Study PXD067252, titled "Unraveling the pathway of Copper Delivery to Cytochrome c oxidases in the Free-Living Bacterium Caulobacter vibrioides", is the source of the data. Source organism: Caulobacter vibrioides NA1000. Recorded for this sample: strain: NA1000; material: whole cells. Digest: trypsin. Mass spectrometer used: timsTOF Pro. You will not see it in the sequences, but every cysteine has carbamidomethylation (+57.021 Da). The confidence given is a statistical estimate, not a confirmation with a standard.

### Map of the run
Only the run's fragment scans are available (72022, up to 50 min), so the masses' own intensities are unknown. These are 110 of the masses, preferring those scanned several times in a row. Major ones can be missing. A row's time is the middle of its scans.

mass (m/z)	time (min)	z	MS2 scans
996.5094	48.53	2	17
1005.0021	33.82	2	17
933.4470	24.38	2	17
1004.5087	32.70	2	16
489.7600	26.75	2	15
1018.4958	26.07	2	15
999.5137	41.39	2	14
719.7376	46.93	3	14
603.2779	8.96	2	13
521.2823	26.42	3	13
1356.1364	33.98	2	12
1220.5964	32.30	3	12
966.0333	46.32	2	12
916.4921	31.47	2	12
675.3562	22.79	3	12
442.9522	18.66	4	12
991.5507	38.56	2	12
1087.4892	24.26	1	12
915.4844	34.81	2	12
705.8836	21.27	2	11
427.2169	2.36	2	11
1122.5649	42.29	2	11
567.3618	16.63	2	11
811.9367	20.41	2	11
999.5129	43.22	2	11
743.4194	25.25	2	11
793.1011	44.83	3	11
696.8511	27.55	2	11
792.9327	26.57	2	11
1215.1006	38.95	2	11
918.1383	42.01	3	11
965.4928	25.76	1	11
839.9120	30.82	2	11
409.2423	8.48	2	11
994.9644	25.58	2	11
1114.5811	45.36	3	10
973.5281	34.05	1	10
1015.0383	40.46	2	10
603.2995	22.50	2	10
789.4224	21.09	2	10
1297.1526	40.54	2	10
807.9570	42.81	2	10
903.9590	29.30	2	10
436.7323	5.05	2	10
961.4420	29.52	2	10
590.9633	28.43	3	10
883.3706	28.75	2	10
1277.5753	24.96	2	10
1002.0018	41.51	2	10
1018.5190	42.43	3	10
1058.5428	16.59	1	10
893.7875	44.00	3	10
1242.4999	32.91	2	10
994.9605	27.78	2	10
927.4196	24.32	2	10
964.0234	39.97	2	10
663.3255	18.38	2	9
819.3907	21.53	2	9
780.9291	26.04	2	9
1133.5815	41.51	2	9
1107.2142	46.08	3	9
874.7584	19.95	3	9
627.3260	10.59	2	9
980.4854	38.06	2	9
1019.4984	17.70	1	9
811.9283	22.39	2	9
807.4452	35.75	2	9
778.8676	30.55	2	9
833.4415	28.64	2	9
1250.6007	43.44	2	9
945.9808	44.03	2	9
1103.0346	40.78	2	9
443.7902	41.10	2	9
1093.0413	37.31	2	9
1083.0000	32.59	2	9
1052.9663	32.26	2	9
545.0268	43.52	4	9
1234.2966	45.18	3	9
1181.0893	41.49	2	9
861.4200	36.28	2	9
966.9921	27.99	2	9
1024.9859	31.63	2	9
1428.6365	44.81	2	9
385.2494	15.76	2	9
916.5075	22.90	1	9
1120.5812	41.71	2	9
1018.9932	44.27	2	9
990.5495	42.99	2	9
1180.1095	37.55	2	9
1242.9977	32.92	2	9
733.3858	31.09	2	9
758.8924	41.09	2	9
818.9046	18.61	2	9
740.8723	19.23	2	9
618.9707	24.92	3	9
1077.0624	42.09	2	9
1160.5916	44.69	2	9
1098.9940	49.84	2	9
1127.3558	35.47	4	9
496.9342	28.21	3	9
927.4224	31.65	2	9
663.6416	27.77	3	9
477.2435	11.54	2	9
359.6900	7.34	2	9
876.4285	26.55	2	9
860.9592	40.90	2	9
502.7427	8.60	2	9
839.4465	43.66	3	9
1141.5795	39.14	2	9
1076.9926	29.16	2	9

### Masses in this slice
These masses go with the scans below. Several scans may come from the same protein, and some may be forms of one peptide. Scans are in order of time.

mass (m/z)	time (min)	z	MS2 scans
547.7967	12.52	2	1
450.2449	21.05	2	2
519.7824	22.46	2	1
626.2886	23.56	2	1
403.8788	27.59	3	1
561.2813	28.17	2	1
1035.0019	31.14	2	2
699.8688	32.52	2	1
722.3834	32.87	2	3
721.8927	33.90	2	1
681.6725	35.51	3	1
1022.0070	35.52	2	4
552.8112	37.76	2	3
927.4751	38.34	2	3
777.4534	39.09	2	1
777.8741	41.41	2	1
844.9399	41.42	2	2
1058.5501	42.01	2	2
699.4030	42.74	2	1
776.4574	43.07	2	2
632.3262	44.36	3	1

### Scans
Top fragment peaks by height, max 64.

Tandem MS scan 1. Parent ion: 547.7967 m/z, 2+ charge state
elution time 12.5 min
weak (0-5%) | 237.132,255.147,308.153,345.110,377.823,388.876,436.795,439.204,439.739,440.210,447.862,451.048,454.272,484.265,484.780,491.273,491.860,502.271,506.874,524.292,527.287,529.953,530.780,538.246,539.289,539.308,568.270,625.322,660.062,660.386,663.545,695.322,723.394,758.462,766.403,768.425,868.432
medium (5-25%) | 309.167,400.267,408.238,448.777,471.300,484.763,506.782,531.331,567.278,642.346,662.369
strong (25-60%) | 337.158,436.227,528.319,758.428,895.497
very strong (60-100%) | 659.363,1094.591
Annotated peaks: 400.267 -> y3 +KPR; 471.300 -> y4 +A; 528.319 -> y5 +G; 659.363 -> y6 +M; 758.428 -> y7 +V; 895.497 -> y8 +H; 337.158 -> b4; 436.227 -> b5 +V; 567.278 -> b6 +M; 695.322 -> b8 +GA; 255.147 -> y2-NH3; 454.272 -> y4-NH3; 642.346 -> y6-NH3; 439.739 -> y8-NH3^2+; 309.167 -> a4; 539.289 -> precursor-NH3^2+; 237.132 -> int. HV
Ranking:
#1 GAAHVMGAKPR 0.99
From: Ceramide reductase (cerR, A0A0H3C8X7)

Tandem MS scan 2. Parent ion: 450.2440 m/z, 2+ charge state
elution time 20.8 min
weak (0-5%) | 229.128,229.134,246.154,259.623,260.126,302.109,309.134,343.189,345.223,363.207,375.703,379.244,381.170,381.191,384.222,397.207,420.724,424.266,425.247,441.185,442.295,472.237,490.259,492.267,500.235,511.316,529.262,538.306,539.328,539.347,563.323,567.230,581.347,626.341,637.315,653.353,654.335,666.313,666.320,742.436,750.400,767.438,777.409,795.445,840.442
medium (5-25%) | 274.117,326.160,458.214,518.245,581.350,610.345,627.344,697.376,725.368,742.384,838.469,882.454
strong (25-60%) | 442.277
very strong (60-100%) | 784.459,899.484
Annotated peaks: 246.154 -> y2 +AR; 345.223 -> y3 +V; 442.277 -> y4 +P; 784.459 -> y6 +WR; 302.109 -> b2 +DW; 458.214 -> b3 +R; 654.335 -> b5 +PV; 725.368 -> b6 +A; 229.128 -> y2-NH3; 424.266 -> y4-H2O; 425.247 -> y4-NH3; 581.350 -> y5-NH3; 767.438 -> y6-NH3; 384.222 -> y6-NH3^2+; 441.185 -> b3-NH3; 637.315 -> b5-NH3; 274.117 -> a2; 626.341 -> a5; 697.376 -> a6; 899.484 -> precursor; 343.189 -> int. WR
Ranking:
#1 DWRPVAR 0.99
From: Probable cytosol aminopeptidase (pepA, A0A0H3C759)

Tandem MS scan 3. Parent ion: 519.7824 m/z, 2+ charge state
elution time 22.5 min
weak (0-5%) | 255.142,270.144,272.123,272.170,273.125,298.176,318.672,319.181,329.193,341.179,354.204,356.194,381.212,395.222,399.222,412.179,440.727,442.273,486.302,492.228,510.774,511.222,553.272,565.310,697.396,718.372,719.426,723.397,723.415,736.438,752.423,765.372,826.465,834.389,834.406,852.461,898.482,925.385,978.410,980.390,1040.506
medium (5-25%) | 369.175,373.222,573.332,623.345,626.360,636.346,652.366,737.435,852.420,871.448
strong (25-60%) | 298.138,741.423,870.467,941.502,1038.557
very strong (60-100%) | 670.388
Annotated peaks: 272.170 -> y2 +PR; 373.222 -> y3 +T; 486.302 -> y4 +I; 573.332 -> y5 +S; 670.388 -> y6 +P; 741.423 -> y7 +A; 870.467 -> y8 +E; 941.502 -> y9 +A; 298.138 -> b3 +PAE; 369.175 -> b4 +A; 255.142 -> y2-NH3; 356.194 -> y3-NH3; 723.415 -> y7-H2O; 852.461 -> y8-H2O; 270.144 -> a3; 341.179 -> a4; 510.774 -> precursor-H2O^2+; 1038.557 -> precursor; 272.123 -> int. AEA; 298.176 -> int. PSI; 399.222 -> int. PSIT
Ranking:
#1 PAEAPSITPR 0.99
From: Probable cytosol aminopeptidase (pepA, A0A0H3C759)

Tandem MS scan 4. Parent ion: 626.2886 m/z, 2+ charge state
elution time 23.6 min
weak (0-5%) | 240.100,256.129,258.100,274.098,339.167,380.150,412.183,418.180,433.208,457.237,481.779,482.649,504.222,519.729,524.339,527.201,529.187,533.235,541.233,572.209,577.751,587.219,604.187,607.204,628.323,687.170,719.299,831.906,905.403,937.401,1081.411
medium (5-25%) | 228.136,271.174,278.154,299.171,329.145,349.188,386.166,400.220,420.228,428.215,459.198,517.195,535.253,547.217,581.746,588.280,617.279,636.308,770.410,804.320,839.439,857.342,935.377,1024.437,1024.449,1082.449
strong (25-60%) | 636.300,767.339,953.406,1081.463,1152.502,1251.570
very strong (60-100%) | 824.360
Annotated peaks: 278.154 -> y2 +MK; 349.188 -> y3 +A; 420.228 -> y4 +A; 535.253 -> y5 +D; 636.300 -> y6 +T; 767.339 -> y7 +M; 824.360 -> y8 +G; 953.406 -> y9 +E; 1024.449 -> y10 +A; 1081.463 -> y11 +G; 541.233 -> y11^2+; 1152.502 -> y12 +A; 228.136 -> b3 +VAG; 299.171 -> b4 +A; 428.215 -> b5 +E; 504.222 -> y10-NH3^2+; 271.174 -> a4; 400.220 -> a5; 617.279 -> precursor-H2O^2+; 1251.570 -> precursor; 329.145 -> int. AGAE
Ranking:
#1 VAGAEGMTDAAMK 0.99
From: Alpha-glucosidase (CCNA_00838, A0A0H3C6M8)

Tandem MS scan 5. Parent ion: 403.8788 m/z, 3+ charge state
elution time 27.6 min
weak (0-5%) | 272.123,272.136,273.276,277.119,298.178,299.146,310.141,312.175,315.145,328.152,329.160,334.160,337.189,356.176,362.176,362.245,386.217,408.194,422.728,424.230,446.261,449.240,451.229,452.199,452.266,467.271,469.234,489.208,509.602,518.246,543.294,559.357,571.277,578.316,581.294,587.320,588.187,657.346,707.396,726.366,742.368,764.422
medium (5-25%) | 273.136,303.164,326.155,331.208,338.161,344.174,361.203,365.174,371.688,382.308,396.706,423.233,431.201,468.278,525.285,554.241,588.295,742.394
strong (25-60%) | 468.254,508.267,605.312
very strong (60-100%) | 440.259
Annotated peaks: 361.203 -> y2 +WR; 508.267 -> y3 +F; 742.368 -> y5 +HP; 371.688 -> y5^2+; 272.136 -> b2 +RD; 468.254 -> b4 +PV; 605.312 -> b5 +H; 303.164 -> b5^2+; 344.174 -> y2-NH3; 451.229 -> b4-NH3; 588.295 -> b5-NH3; 440.259 -> a4
Ranking:
#1 RDPVHPFWR 0.99
From: Ceramide reductase (cerR, A0A0H3C8X7)

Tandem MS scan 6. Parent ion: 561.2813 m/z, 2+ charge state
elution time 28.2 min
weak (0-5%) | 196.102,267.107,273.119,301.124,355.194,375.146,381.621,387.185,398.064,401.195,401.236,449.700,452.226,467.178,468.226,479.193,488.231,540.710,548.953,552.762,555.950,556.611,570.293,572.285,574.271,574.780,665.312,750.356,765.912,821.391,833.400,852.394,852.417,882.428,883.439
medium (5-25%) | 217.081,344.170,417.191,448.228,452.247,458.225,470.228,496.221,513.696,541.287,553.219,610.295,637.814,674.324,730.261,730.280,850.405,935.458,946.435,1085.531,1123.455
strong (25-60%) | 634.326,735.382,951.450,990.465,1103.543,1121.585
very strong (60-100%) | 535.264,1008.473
Annotated peaks: 448.228 -> y3 +SWR; 535.264 -> y4 +S; 634.326 -> y5 +V; 735.382 -> y6 +T; 850.405 -> y7 +D; 951.450 -> y8 +T; 1008.473 -> y9 +G; 387.185 -> b4; 488.231 -> b5 +T; 674.324 -> b7 +VS; 344.170 -> y2-NH3; 417.191 -> y7-NH3^2+; 990.465 -> y9-H2O; 496.221 -> y9-NH3^2+; 470.228 -> b5-H2O; 552.762 -> precursor-NH3^2+; 217.081 -> int. TD; 375.146 -> int. GTDT
Ranking:
#1 IGTDTVSSWR 0.99
From: Alpha-glucosidase (CCNA_00838, A0A0H3C6M8)

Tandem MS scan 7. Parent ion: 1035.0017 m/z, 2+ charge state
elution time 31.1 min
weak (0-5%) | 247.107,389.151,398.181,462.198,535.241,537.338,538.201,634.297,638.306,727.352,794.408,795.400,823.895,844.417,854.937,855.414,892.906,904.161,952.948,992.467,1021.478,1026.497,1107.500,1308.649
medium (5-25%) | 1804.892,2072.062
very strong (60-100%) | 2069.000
Annotated peaks: 794.408 -> y7; 1308.649 -> y12; 1804.892 -> y16; 638.306 -> b11^2+; 535.241 -> y4-H2O; 247.107 -> b2-H2O; 952.948 -> b17-H2O^2+; 1026.497 -> precursor-NH3^2+; 2069.000 -> precursor
Ranking:
#1 TYPHYVTQEGVLGAEYNK 0.60
From: Alpha-glucosidase (CCNA_00838, A0A0H3C6M8), if the peptide is right

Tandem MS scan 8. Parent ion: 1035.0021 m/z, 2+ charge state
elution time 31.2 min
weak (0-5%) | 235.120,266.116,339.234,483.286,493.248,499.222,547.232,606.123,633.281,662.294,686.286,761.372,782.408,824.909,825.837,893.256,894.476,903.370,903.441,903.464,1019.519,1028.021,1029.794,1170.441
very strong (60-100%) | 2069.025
Annotated peaks: 499.222 -> b4; 662.294 -> b5 +Y; 761.372 -> b6 +V
Ranking:
#1 TYPHYVTQEGVLGAEYNK 0.60
From: Alpha-glucosidase (CCNA_00838, A0A0H3C6M8), if the peptide is right

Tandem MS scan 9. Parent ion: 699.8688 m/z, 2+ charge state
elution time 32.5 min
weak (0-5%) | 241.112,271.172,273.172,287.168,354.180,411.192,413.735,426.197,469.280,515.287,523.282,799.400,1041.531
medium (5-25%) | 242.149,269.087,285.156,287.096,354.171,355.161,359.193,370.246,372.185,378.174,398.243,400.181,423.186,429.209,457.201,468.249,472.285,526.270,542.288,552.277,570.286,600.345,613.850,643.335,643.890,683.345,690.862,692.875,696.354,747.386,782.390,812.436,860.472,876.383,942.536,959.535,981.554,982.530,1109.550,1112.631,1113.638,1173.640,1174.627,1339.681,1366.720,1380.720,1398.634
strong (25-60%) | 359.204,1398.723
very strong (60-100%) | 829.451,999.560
Annotated peaks: 359.204 -> y3 +SPR; 472.285 -> y4 +L; 600.345 -> y5 +Q; 829.451 -> y7 +QT; 942.536 -> y8 +L; 999.560 -> y9 +G; 1112.631 -> y10 +L; 613.850 -> y12^2+ +GG; 287.096 -> b4; 400.181 -> b5 +L; 457.201 -> b6 +G; 570.286 -> b7 +L; 799.400 -> b9 +QT; 812.436 -> y7-NH3; 981.554 -> y9-H2O; 982.530 -> y9-NH3; 269.087 -> b4-H2O; 552.277 -> b7-H2O; 1109.550 -> b12-H2O; 372.185 -> a5; 429.209 -> a6; 690.862 -> precursor-H2O^2+; 1398.723 -> precursor; 242.149 -> int. LQ; 285.156 -> int. GGLG
Ranking:
#1 GDGGLGLQTQLSPR 0.99
From: Alpha-glucosidase (CCNA_00838, A0A0H3C6M8)

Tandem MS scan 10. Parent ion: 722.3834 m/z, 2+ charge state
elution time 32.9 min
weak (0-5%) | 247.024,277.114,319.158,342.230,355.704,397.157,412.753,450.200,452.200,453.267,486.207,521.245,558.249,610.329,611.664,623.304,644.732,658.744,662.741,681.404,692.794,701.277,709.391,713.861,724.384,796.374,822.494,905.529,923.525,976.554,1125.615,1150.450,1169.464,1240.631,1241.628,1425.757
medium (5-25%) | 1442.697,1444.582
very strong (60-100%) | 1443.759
Annotated peaks: 319.158 -> y3 +N[+0.9840]GK; 450.200 -> y4 +M; 521.245 -> y5 +A; 610.329 -> b6; 709.391 -> b7 +V; 822.494 -> b8 +L; 923.525 -> b9 +T; 1125.615 -> b11 +AM; 1240.631 -> b12 +N[+0.9840]; 1241.628 -> y12-H2O; 905.529 -> b9-H2O; 453.267 -> b9-H2O^2+; 976.554 -> b10-H2O; 681.404 -> a7; 713.861 -> precursor-NH3^2+; 1443.759 -> precursor
Ranking:
#1 AIRPGDVLTAMN[+0.9840]GK 0.98
From: Probable cytosol aminopeptidase (pepA, A0A0H3C759)

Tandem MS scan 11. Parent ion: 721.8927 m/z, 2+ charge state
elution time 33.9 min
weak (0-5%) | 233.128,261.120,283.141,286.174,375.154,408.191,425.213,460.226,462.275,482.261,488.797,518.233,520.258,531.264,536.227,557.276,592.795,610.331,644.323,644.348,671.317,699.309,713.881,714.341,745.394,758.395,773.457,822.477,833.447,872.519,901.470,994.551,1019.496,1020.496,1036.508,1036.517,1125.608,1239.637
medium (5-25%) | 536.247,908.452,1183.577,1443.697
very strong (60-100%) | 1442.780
Against scan 10, this peptide measures about 0.98 Da lighter. Shared peaks include that scan's b6, b8 and b11. Shifted by that mass: scan 10's b12 to 1239.637, y5 to 520.258.
Annotated peaks: 520.258 -> y5; 833.447 -> y8 +VLT; 610.331 -> b6; 822.477 -> b8 +VL; 462.275 -> b9^2+ +T; 994.551 -> b10 +A; 1125.608 -> b11 +M; 1239.637 -> b12 +N; 1442.780 -> precursor
Ranking:
#1 AIRPGDVLTAMNGK 0.90
From: Probable cytosol aminopeptidase (pepA, A0A0H3C759)

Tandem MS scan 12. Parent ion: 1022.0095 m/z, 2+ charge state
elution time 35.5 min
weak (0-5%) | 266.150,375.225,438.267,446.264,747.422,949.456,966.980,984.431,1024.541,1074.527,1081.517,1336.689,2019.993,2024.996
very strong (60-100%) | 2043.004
Annotated peaks: 375.225 -> y3 +DLK; 446.264 -> y4 +A; 747.422 -> y7 +STI; 438.267 -> b4; 2043.004 -> precursor
Ranking:
#1 LPLNASHETDMSSTIADLK 0.60
From: Probable cytosol aminopeptidase (pepA, A0A0H3C759), if the peptide is right

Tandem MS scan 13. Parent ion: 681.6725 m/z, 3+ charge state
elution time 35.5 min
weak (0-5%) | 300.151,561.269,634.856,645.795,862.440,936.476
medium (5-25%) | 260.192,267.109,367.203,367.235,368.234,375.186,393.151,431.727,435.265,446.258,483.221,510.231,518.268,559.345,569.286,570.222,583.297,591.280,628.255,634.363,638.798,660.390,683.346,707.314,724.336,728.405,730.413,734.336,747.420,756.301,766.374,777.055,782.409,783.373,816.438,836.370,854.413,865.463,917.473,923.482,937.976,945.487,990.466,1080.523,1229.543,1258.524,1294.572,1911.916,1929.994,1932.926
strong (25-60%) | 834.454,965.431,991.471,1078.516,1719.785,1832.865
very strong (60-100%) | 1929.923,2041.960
Annotated peaks: 260.192 -> y2 +LK; 446.258 -> y4 +AD; 559.345 -> y5 +I; 660.390 -> y6 +T; 747.420 -> y7 +S; 834.454 -> y8 +S; 1080.523 -> y10 +DM; 591.280 -> y11^2+ +T; 724.336 -> y13^2+ +HE; 1719.785 -> y16 +NAS; 1832.865 -> y17 +L; 1929.923 -> y18 +P; 367.203 -> b7^2+; 862.440 -> b8 +E; 431.727 -> b8^2+; 1078.516 -> b10 +TD; 816.438 -> y8-H2O; 1911.916 -> y18-H2O; 945.487 -> b9-H2O; 267.109 -> int. HE
Ranking:
#1 LPLNASHETDMSSTIADLK 0.99
From: Probable cytosol aminopeptidase (pepA, A0A0H3C759)

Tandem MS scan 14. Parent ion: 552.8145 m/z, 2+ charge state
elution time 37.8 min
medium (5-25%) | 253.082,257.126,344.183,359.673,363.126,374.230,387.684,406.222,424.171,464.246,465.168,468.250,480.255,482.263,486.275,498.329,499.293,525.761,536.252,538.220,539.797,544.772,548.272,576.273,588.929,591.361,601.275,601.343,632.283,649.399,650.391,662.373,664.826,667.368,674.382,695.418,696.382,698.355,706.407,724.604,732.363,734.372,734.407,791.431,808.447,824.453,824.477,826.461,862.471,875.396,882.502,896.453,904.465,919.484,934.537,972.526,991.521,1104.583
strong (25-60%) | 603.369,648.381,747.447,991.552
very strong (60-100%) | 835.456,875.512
Annotated peaks: 603.369 -> y5; 734.407 -> y6 +M; 835.456 -> y7 +T; 934.537 -> y8 +V; 991.552 -> y9 +G; 732.363 -> b7; 344.183 -> int. TEI
Ranking:
#1 LGVTMTEIIK 0.90
From: Flagellar motor switch protein FliN (fliN, Q03593)

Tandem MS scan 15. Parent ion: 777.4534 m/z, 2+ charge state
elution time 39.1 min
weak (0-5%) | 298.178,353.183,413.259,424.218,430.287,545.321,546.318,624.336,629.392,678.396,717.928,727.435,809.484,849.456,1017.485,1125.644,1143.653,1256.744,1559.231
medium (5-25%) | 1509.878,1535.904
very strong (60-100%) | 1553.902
Annotated peaks: 430.287 -> y3 +VRR; 545.321 -> y4 +D; 1143.653 -> y10; 1256.744 -> y11 +L; 678.396 -> y12^2+ +V; 298.178 -> b3 +TPV; 809.484 -> b8; 413.259 -> y3-NH3; 727.435 -> y6-H2O; 1125.644 -> y10-H2O; 717.928 -> y13-H2O^2+; 1553.902 -> precursor
Ranking:
#1 TPVLGLVELSDVRR 0.90
From: Ceramide reductase (cerR, A0A0H3C8X7)

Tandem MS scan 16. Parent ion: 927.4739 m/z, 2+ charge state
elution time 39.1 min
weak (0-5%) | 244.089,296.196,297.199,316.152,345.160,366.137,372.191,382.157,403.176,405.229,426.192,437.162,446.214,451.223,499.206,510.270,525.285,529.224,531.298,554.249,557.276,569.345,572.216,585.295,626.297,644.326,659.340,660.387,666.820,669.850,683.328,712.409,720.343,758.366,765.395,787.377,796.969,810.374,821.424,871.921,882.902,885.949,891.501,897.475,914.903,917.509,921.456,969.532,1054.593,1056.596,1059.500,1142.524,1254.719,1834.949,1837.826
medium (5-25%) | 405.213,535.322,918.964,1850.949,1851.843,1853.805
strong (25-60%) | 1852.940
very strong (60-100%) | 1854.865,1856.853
Annotated peaks: 535.322 -> y4; 897.475 -> y7 +NFT; 669.850 -> y12^2+; 644.326 -> b6; 758.366 -> b8 +GG; 405.213 -> y3-NH3; 296.196 -> b3-H2O; 683.328 -> b7-H2O; 918.964 -> precursor-NH3^2+
Ranking:
#1 ISLSDQGGQANFTLQFK 0.90
From: Alpha-glucosidase (CCNA_00838, A0A0H3C6M8)

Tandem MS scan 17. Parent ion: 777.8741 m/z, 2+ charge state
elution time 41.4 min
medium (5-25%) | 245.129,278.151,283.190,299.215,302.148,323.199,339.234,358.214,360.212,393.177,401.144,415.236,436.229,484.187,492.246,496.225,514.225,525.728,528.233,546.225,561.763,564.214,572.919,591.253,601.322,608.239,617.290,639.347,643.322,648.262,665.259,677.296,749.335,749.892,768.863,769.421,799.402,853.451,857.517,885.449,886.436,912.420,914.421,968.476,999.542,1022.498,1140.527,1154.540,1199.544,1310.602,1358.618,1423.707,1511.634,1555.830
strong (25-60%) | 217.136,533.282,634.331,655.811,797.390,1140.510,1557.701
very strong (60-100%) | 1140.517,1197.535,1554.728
Annotated peaks: 436.229 -> y4; 533.282 -> y5 +P; 634.331 -> y6 +T; 797.390 -> y7 +Y; 912.420 -> y8 +D; 1140.517 -> y10 +PM; 1197.535 -> y11 +G; 1310.602 -> y12 +L; 655.811 -> y12^2+; 1423.707 -> y13 +L; 245.129 -> b2 +ML; 358.214 -> b3 +L; 415.236 -> b4 +G; 643.322 -> b6 +PM; 561.763 -> y10-H2O^2+; 217.136 -> a2; 768.863 -> precursor-H2O^2+; 608.239 -> int. PMDYT
Ranking:
#1 MLLGPMDYTPGGFR 0.99
From: Alpha-glucosidase (CCNA_00838, A0A0H3C6M8)

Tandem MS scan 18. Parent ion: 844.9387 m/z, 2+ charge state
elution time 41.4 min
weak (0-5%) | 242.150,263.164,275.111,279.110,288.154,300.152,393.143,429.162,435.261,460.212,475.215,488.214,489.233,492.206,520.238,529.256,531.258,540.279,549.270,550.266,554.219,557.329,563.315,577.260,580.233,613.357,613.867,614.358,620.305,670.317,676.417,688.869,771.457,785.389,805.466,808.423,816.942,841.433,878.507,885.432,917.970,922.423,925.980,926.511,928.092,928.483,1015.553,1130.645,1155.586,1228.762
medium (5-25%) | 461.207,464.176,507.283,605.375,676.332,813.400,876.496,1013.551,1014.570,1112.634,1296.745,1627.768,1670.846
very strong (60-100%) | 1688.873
Annotated peaks: 605.375 -> y5; 676.417 -> y6 +A; 805.466 -> y7 +E; 876.496 -> y8 +A; 1013.551 -> y9 +H; 507.283 -> y9^2+; 1112.634 -> y10 +V; 613.357 -> y11^2+ +L; 1296.745 -> y12 +A; 393.143 -> b4; 464.176 -> b5 +A; 577.260 -> b6 +L; 676.332 -> b7 +V; 813.400 -> b8 +H; 549.270 -> a6; 1688.873 -> precursor; 242.150 -> int. AVA
Ranking:
#1 GGYDALVHAEAVAFLR 0.99
From: SAM-dependent methyltransferase (CCNA_02530, A0A0H3CA07)

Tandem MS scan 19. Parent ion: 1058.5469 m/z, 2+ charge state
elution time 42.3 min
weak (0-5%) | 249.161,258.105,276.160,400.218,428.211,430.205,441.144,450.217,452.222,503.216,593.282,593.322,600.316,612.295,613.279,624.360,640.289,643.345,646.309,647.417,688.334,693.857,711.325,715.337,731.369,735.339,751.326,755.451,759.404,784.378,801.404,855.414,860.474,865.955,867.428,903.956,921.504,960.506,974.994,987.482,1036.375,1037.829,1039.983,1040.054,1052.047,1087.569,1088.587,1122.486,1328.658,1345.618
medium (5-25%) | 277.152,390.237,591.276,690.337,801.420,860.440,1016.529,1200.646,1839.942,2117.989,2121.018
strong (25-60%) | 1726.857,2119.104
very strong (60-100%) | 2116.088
Annotated peaks: 276.160 -> y2 +TR; 591.276 -> y5 +GEE; 690.337 -> y6 +V; 860.440 -> y8 +AV; 1016.529 -> y10 +GV; 1087.569 -> y11 +A; 1200.646 -> y12 +L; 693.857 -> y14^2+ +AD; 1726.857 -> y17 +PDQ; 1839.942 -> y18 +L; 277.152 -> b2 +YL; 390.237 -> b3 +L; 801.420 -> b7; 855.414 -> y17-NH3^2+; 784.378 -> b7-NH3; 249.161 -> a2; 2116.088 -> precursor; 428.211 -> int. QADL; 640.289 -> int. PDQADL
Ranking:
#1 YLLPDQADLAGVAVVGEETR 0.99
From: Alpha-glucosidase (CCNA_00838, A0A0H3C6M8)

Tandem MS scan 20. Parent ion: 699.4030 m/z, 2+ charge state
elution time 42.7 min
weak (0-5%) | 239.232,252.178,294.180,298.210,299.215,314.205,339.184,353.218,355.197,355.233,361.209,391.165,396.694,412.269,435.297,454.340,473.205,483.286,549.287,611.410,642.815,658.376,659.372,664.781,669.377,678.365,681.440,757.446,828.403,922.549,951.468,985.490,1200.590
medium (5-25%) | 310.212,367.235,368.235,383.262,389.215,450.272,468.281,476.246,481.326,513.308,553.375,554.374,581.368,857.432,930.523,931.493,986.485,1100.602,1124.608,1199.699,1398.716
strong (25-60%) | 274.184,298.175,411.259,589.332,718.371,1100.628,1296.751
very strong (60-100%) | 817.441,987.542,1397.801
Compared with scan 15, this peptide measures about 156.10 Da lighter. Recurring here: scan 15's b3. Shifted by that mass: scan 15's y3 to 274.184 (y2 here), y4 to 389.215 (y3 here), y10 to 987.542 (y9 here), y11 to 1100.628 (y10 here).
Annotated peaks: 274.184 -> y2 +VR; 389.215 -> y3 +D; 476.246 -> y4 +S; 589.332 -> y5 +L; 718.371 -> y6 +E; 817.441 -> y7 +V; 930.523 -> y8 +L; 987.542 -> y9 +G; 1100.628 -> y10 +L; 1199.699 -> y11 +V; 1296.751 -> y12 +P; 298.175 -> b3 +TPV; 411.259 -> b4 +L; 468.281 -> b5 +G; 581.368 -> b6 +L; 922.549 -> b9 +VEL; 1124.608 -> b11 +SD; 450.272 -> b5-H2O; 383.262 -> a4; 1397.801 -> precursor; 310.212 -> int. PVL; 367.235 -> int. PVLG
Ranking:
#1 TPVLGLVELSDVR 0.99
From: Ceramide reductase (cerR, A0A0H3C8X7)

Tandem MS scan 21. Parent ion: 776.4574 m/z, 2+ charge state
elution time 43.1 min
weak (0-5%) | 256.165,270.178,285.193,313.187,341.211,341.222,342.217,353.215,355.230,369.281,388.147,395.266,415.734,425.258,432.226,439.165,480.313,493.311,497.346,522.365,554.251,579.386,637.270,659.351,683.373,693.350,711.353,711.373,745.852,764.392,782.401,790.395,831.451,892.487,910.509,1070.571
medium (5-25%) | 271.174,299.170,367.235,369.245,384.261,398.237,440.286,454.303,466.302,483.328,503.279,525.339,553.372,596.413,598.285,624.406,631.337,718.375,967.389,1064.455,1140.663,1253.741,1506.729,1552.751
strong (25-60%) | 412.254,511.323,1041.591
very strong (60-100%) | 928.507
Annotated peaks: 503.279 -> y5; 631.337 -> y7 +GA; 718.375 -> y8 +S; 831.451 -> y9 +L; 928.507 -> y10 +P; 1041.591 -> y11 +L; 1140.663 -> y12 +V; 1253.741 -> y13 +L; 299.170 -> b4; 412.254 -> b5 +L; 511.323 -> b6 +V; 624.406 -> b7 +L; 910.509 -> y10-H2O; 493.311 -> b6-H2O; 271.174 -> a4; 384.261 -> a5; 483.328 -> a6; 596.413 -> a7; 369.245 -> int. GVLV
Ranking:
#1 AAGVLVLPLSGAGDLAK 0.99
From: Probable cytosol aminopeptidase (pepA, A0A0H3C759)

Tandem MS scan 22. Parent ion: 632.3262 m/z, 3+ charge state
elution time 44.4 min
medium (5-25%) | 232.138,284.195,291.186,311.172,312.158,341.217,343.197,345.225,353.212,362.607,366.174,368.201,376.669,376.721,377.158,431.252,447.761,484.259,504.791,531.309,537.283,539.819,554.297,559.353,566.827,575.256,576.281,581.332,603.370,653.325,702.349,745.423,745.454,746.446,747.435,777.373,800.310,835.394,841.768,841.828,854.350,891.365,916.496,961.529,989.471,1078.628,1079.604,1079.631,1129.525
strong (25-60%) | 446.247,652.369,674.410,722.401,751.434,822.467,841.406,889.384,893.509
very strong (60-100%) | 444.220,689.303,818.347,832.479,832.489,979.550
Annotated peaks: 232.138 -> y2 +GR; 444.220 -> y4 +PD; 575.256 -> y5 +M; 689.303 -> y6 +N; 818.347 -> y7 +E; 889.384 -> y8 +A; 581.332 -> b6; 652.369 -> b7 +A; 751.434 -> b8 +V; 822.467 -> b9 +A; 893.509 -> b10 +A; 312.158 -> int. PVD; 341.217 -> int. VAVA
Ranking:
#1 APVDVVAVAALAENMPDGR 0.99
From: Probable cytosol aminopeptidase (pepA, A0A0H3C759)
Apparently also in the isolation window: IAVFSAAETLLK, charge 2, m/z 631.87; its peaks: 284.195 -> b3; 603.370 -> y5; 674.410 -> y6; 832.479 -> y8; 979.550 -> y9

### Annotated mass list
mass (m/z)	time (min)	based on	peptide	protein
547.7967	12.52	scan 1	GAAHVMGAKPR	cerR
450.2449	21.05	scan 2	DWRPVAR	pepA
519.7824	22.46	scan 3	PAEAPSITPR	pepA
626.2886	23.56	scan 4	VAGAEGMTDAAMK	Alpha-glucosidase (A0A0H3C6M8)
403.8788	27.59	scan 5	RDPVHPFWR	cerR
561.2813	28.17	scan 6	IGTDTVSSWR	Alpha-glucosidase (A0A0H3C6M8)
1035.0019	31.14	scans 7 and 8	TYPHYVTQEGVLGAEYNK (uncertain)	Alpha-glucosidase (A0A0H3C6M8), if the peptide is right
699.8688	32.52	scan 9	GDGGLGLQTQLSPR	Alpha-glucosidase (A0A0H3C6M8)
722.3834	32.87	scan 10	AIRPGDVLTAMN[+0.9840]GK	pepA
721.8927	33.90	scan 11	AIRPGDVLTAMNGK	pepA
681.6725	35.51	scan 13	LPLNASHETDMSSTIADLK	pepA
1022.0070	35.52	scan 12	LPLNASHETDMSSTIADLK (uncertain)	pepA, if the peptide is right
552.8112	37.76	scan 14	LGVTMTEIIK	fliN
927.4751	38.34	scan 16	ISLSDQGGQANFTLQFK	Alpha-glucosidase (A0A0H3C6M8)
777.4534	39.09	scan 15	TPVLGLVELSDVRR	cerR
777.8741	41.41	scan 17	MLLGPMDYTPGGFR	Alpha-glucosidase (A0A0H3C6M8)
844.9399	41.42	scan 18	GGYDALVHAEAVAFLR	SAM-dependent methyltransferase (A0A0H3CA07)
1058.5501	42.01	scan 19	YLLPDQADLAGVAVVGEETR	Alpha-glucosidase (A0A0H3C6M8)
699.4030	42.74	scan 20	TPVLGLVELSDVR	cerR
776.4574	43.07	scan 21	AAGVLVLPLSGAGDLAK	pepA
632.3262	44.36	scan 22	APVDVVAVAALAENMPDGR	pepA

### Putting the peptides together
- Scans 1, 5, 15 and 20: 4 peptides of Ceramide reductase (cerR, A0A0H3C8X7). These scans cover residues 39-47, 201-214 and 225-235 of its 317 residues.
- Scans 2, 3, 10, 11, 13, 21 and 22: 6 peptides of Probable cytosol aminopeptidase (pepA, A0A0H3C759). These scans cover residues 35-44, 55-71, 336-368, 445-463 and 524-530 of its 537 residues. Scan 12 may belong here too.
- Scans 4, 6, 9, 16, 17 and 19: 6 peptides of Alpha-glucosidase (CCNA_00838, A0A0H3C6M8). These scans cover residues 40-56, 140-159, 231-244, 256-265, 312-324 and 490-503 of its 657 residues. Scans 7 and 8 may belong here too.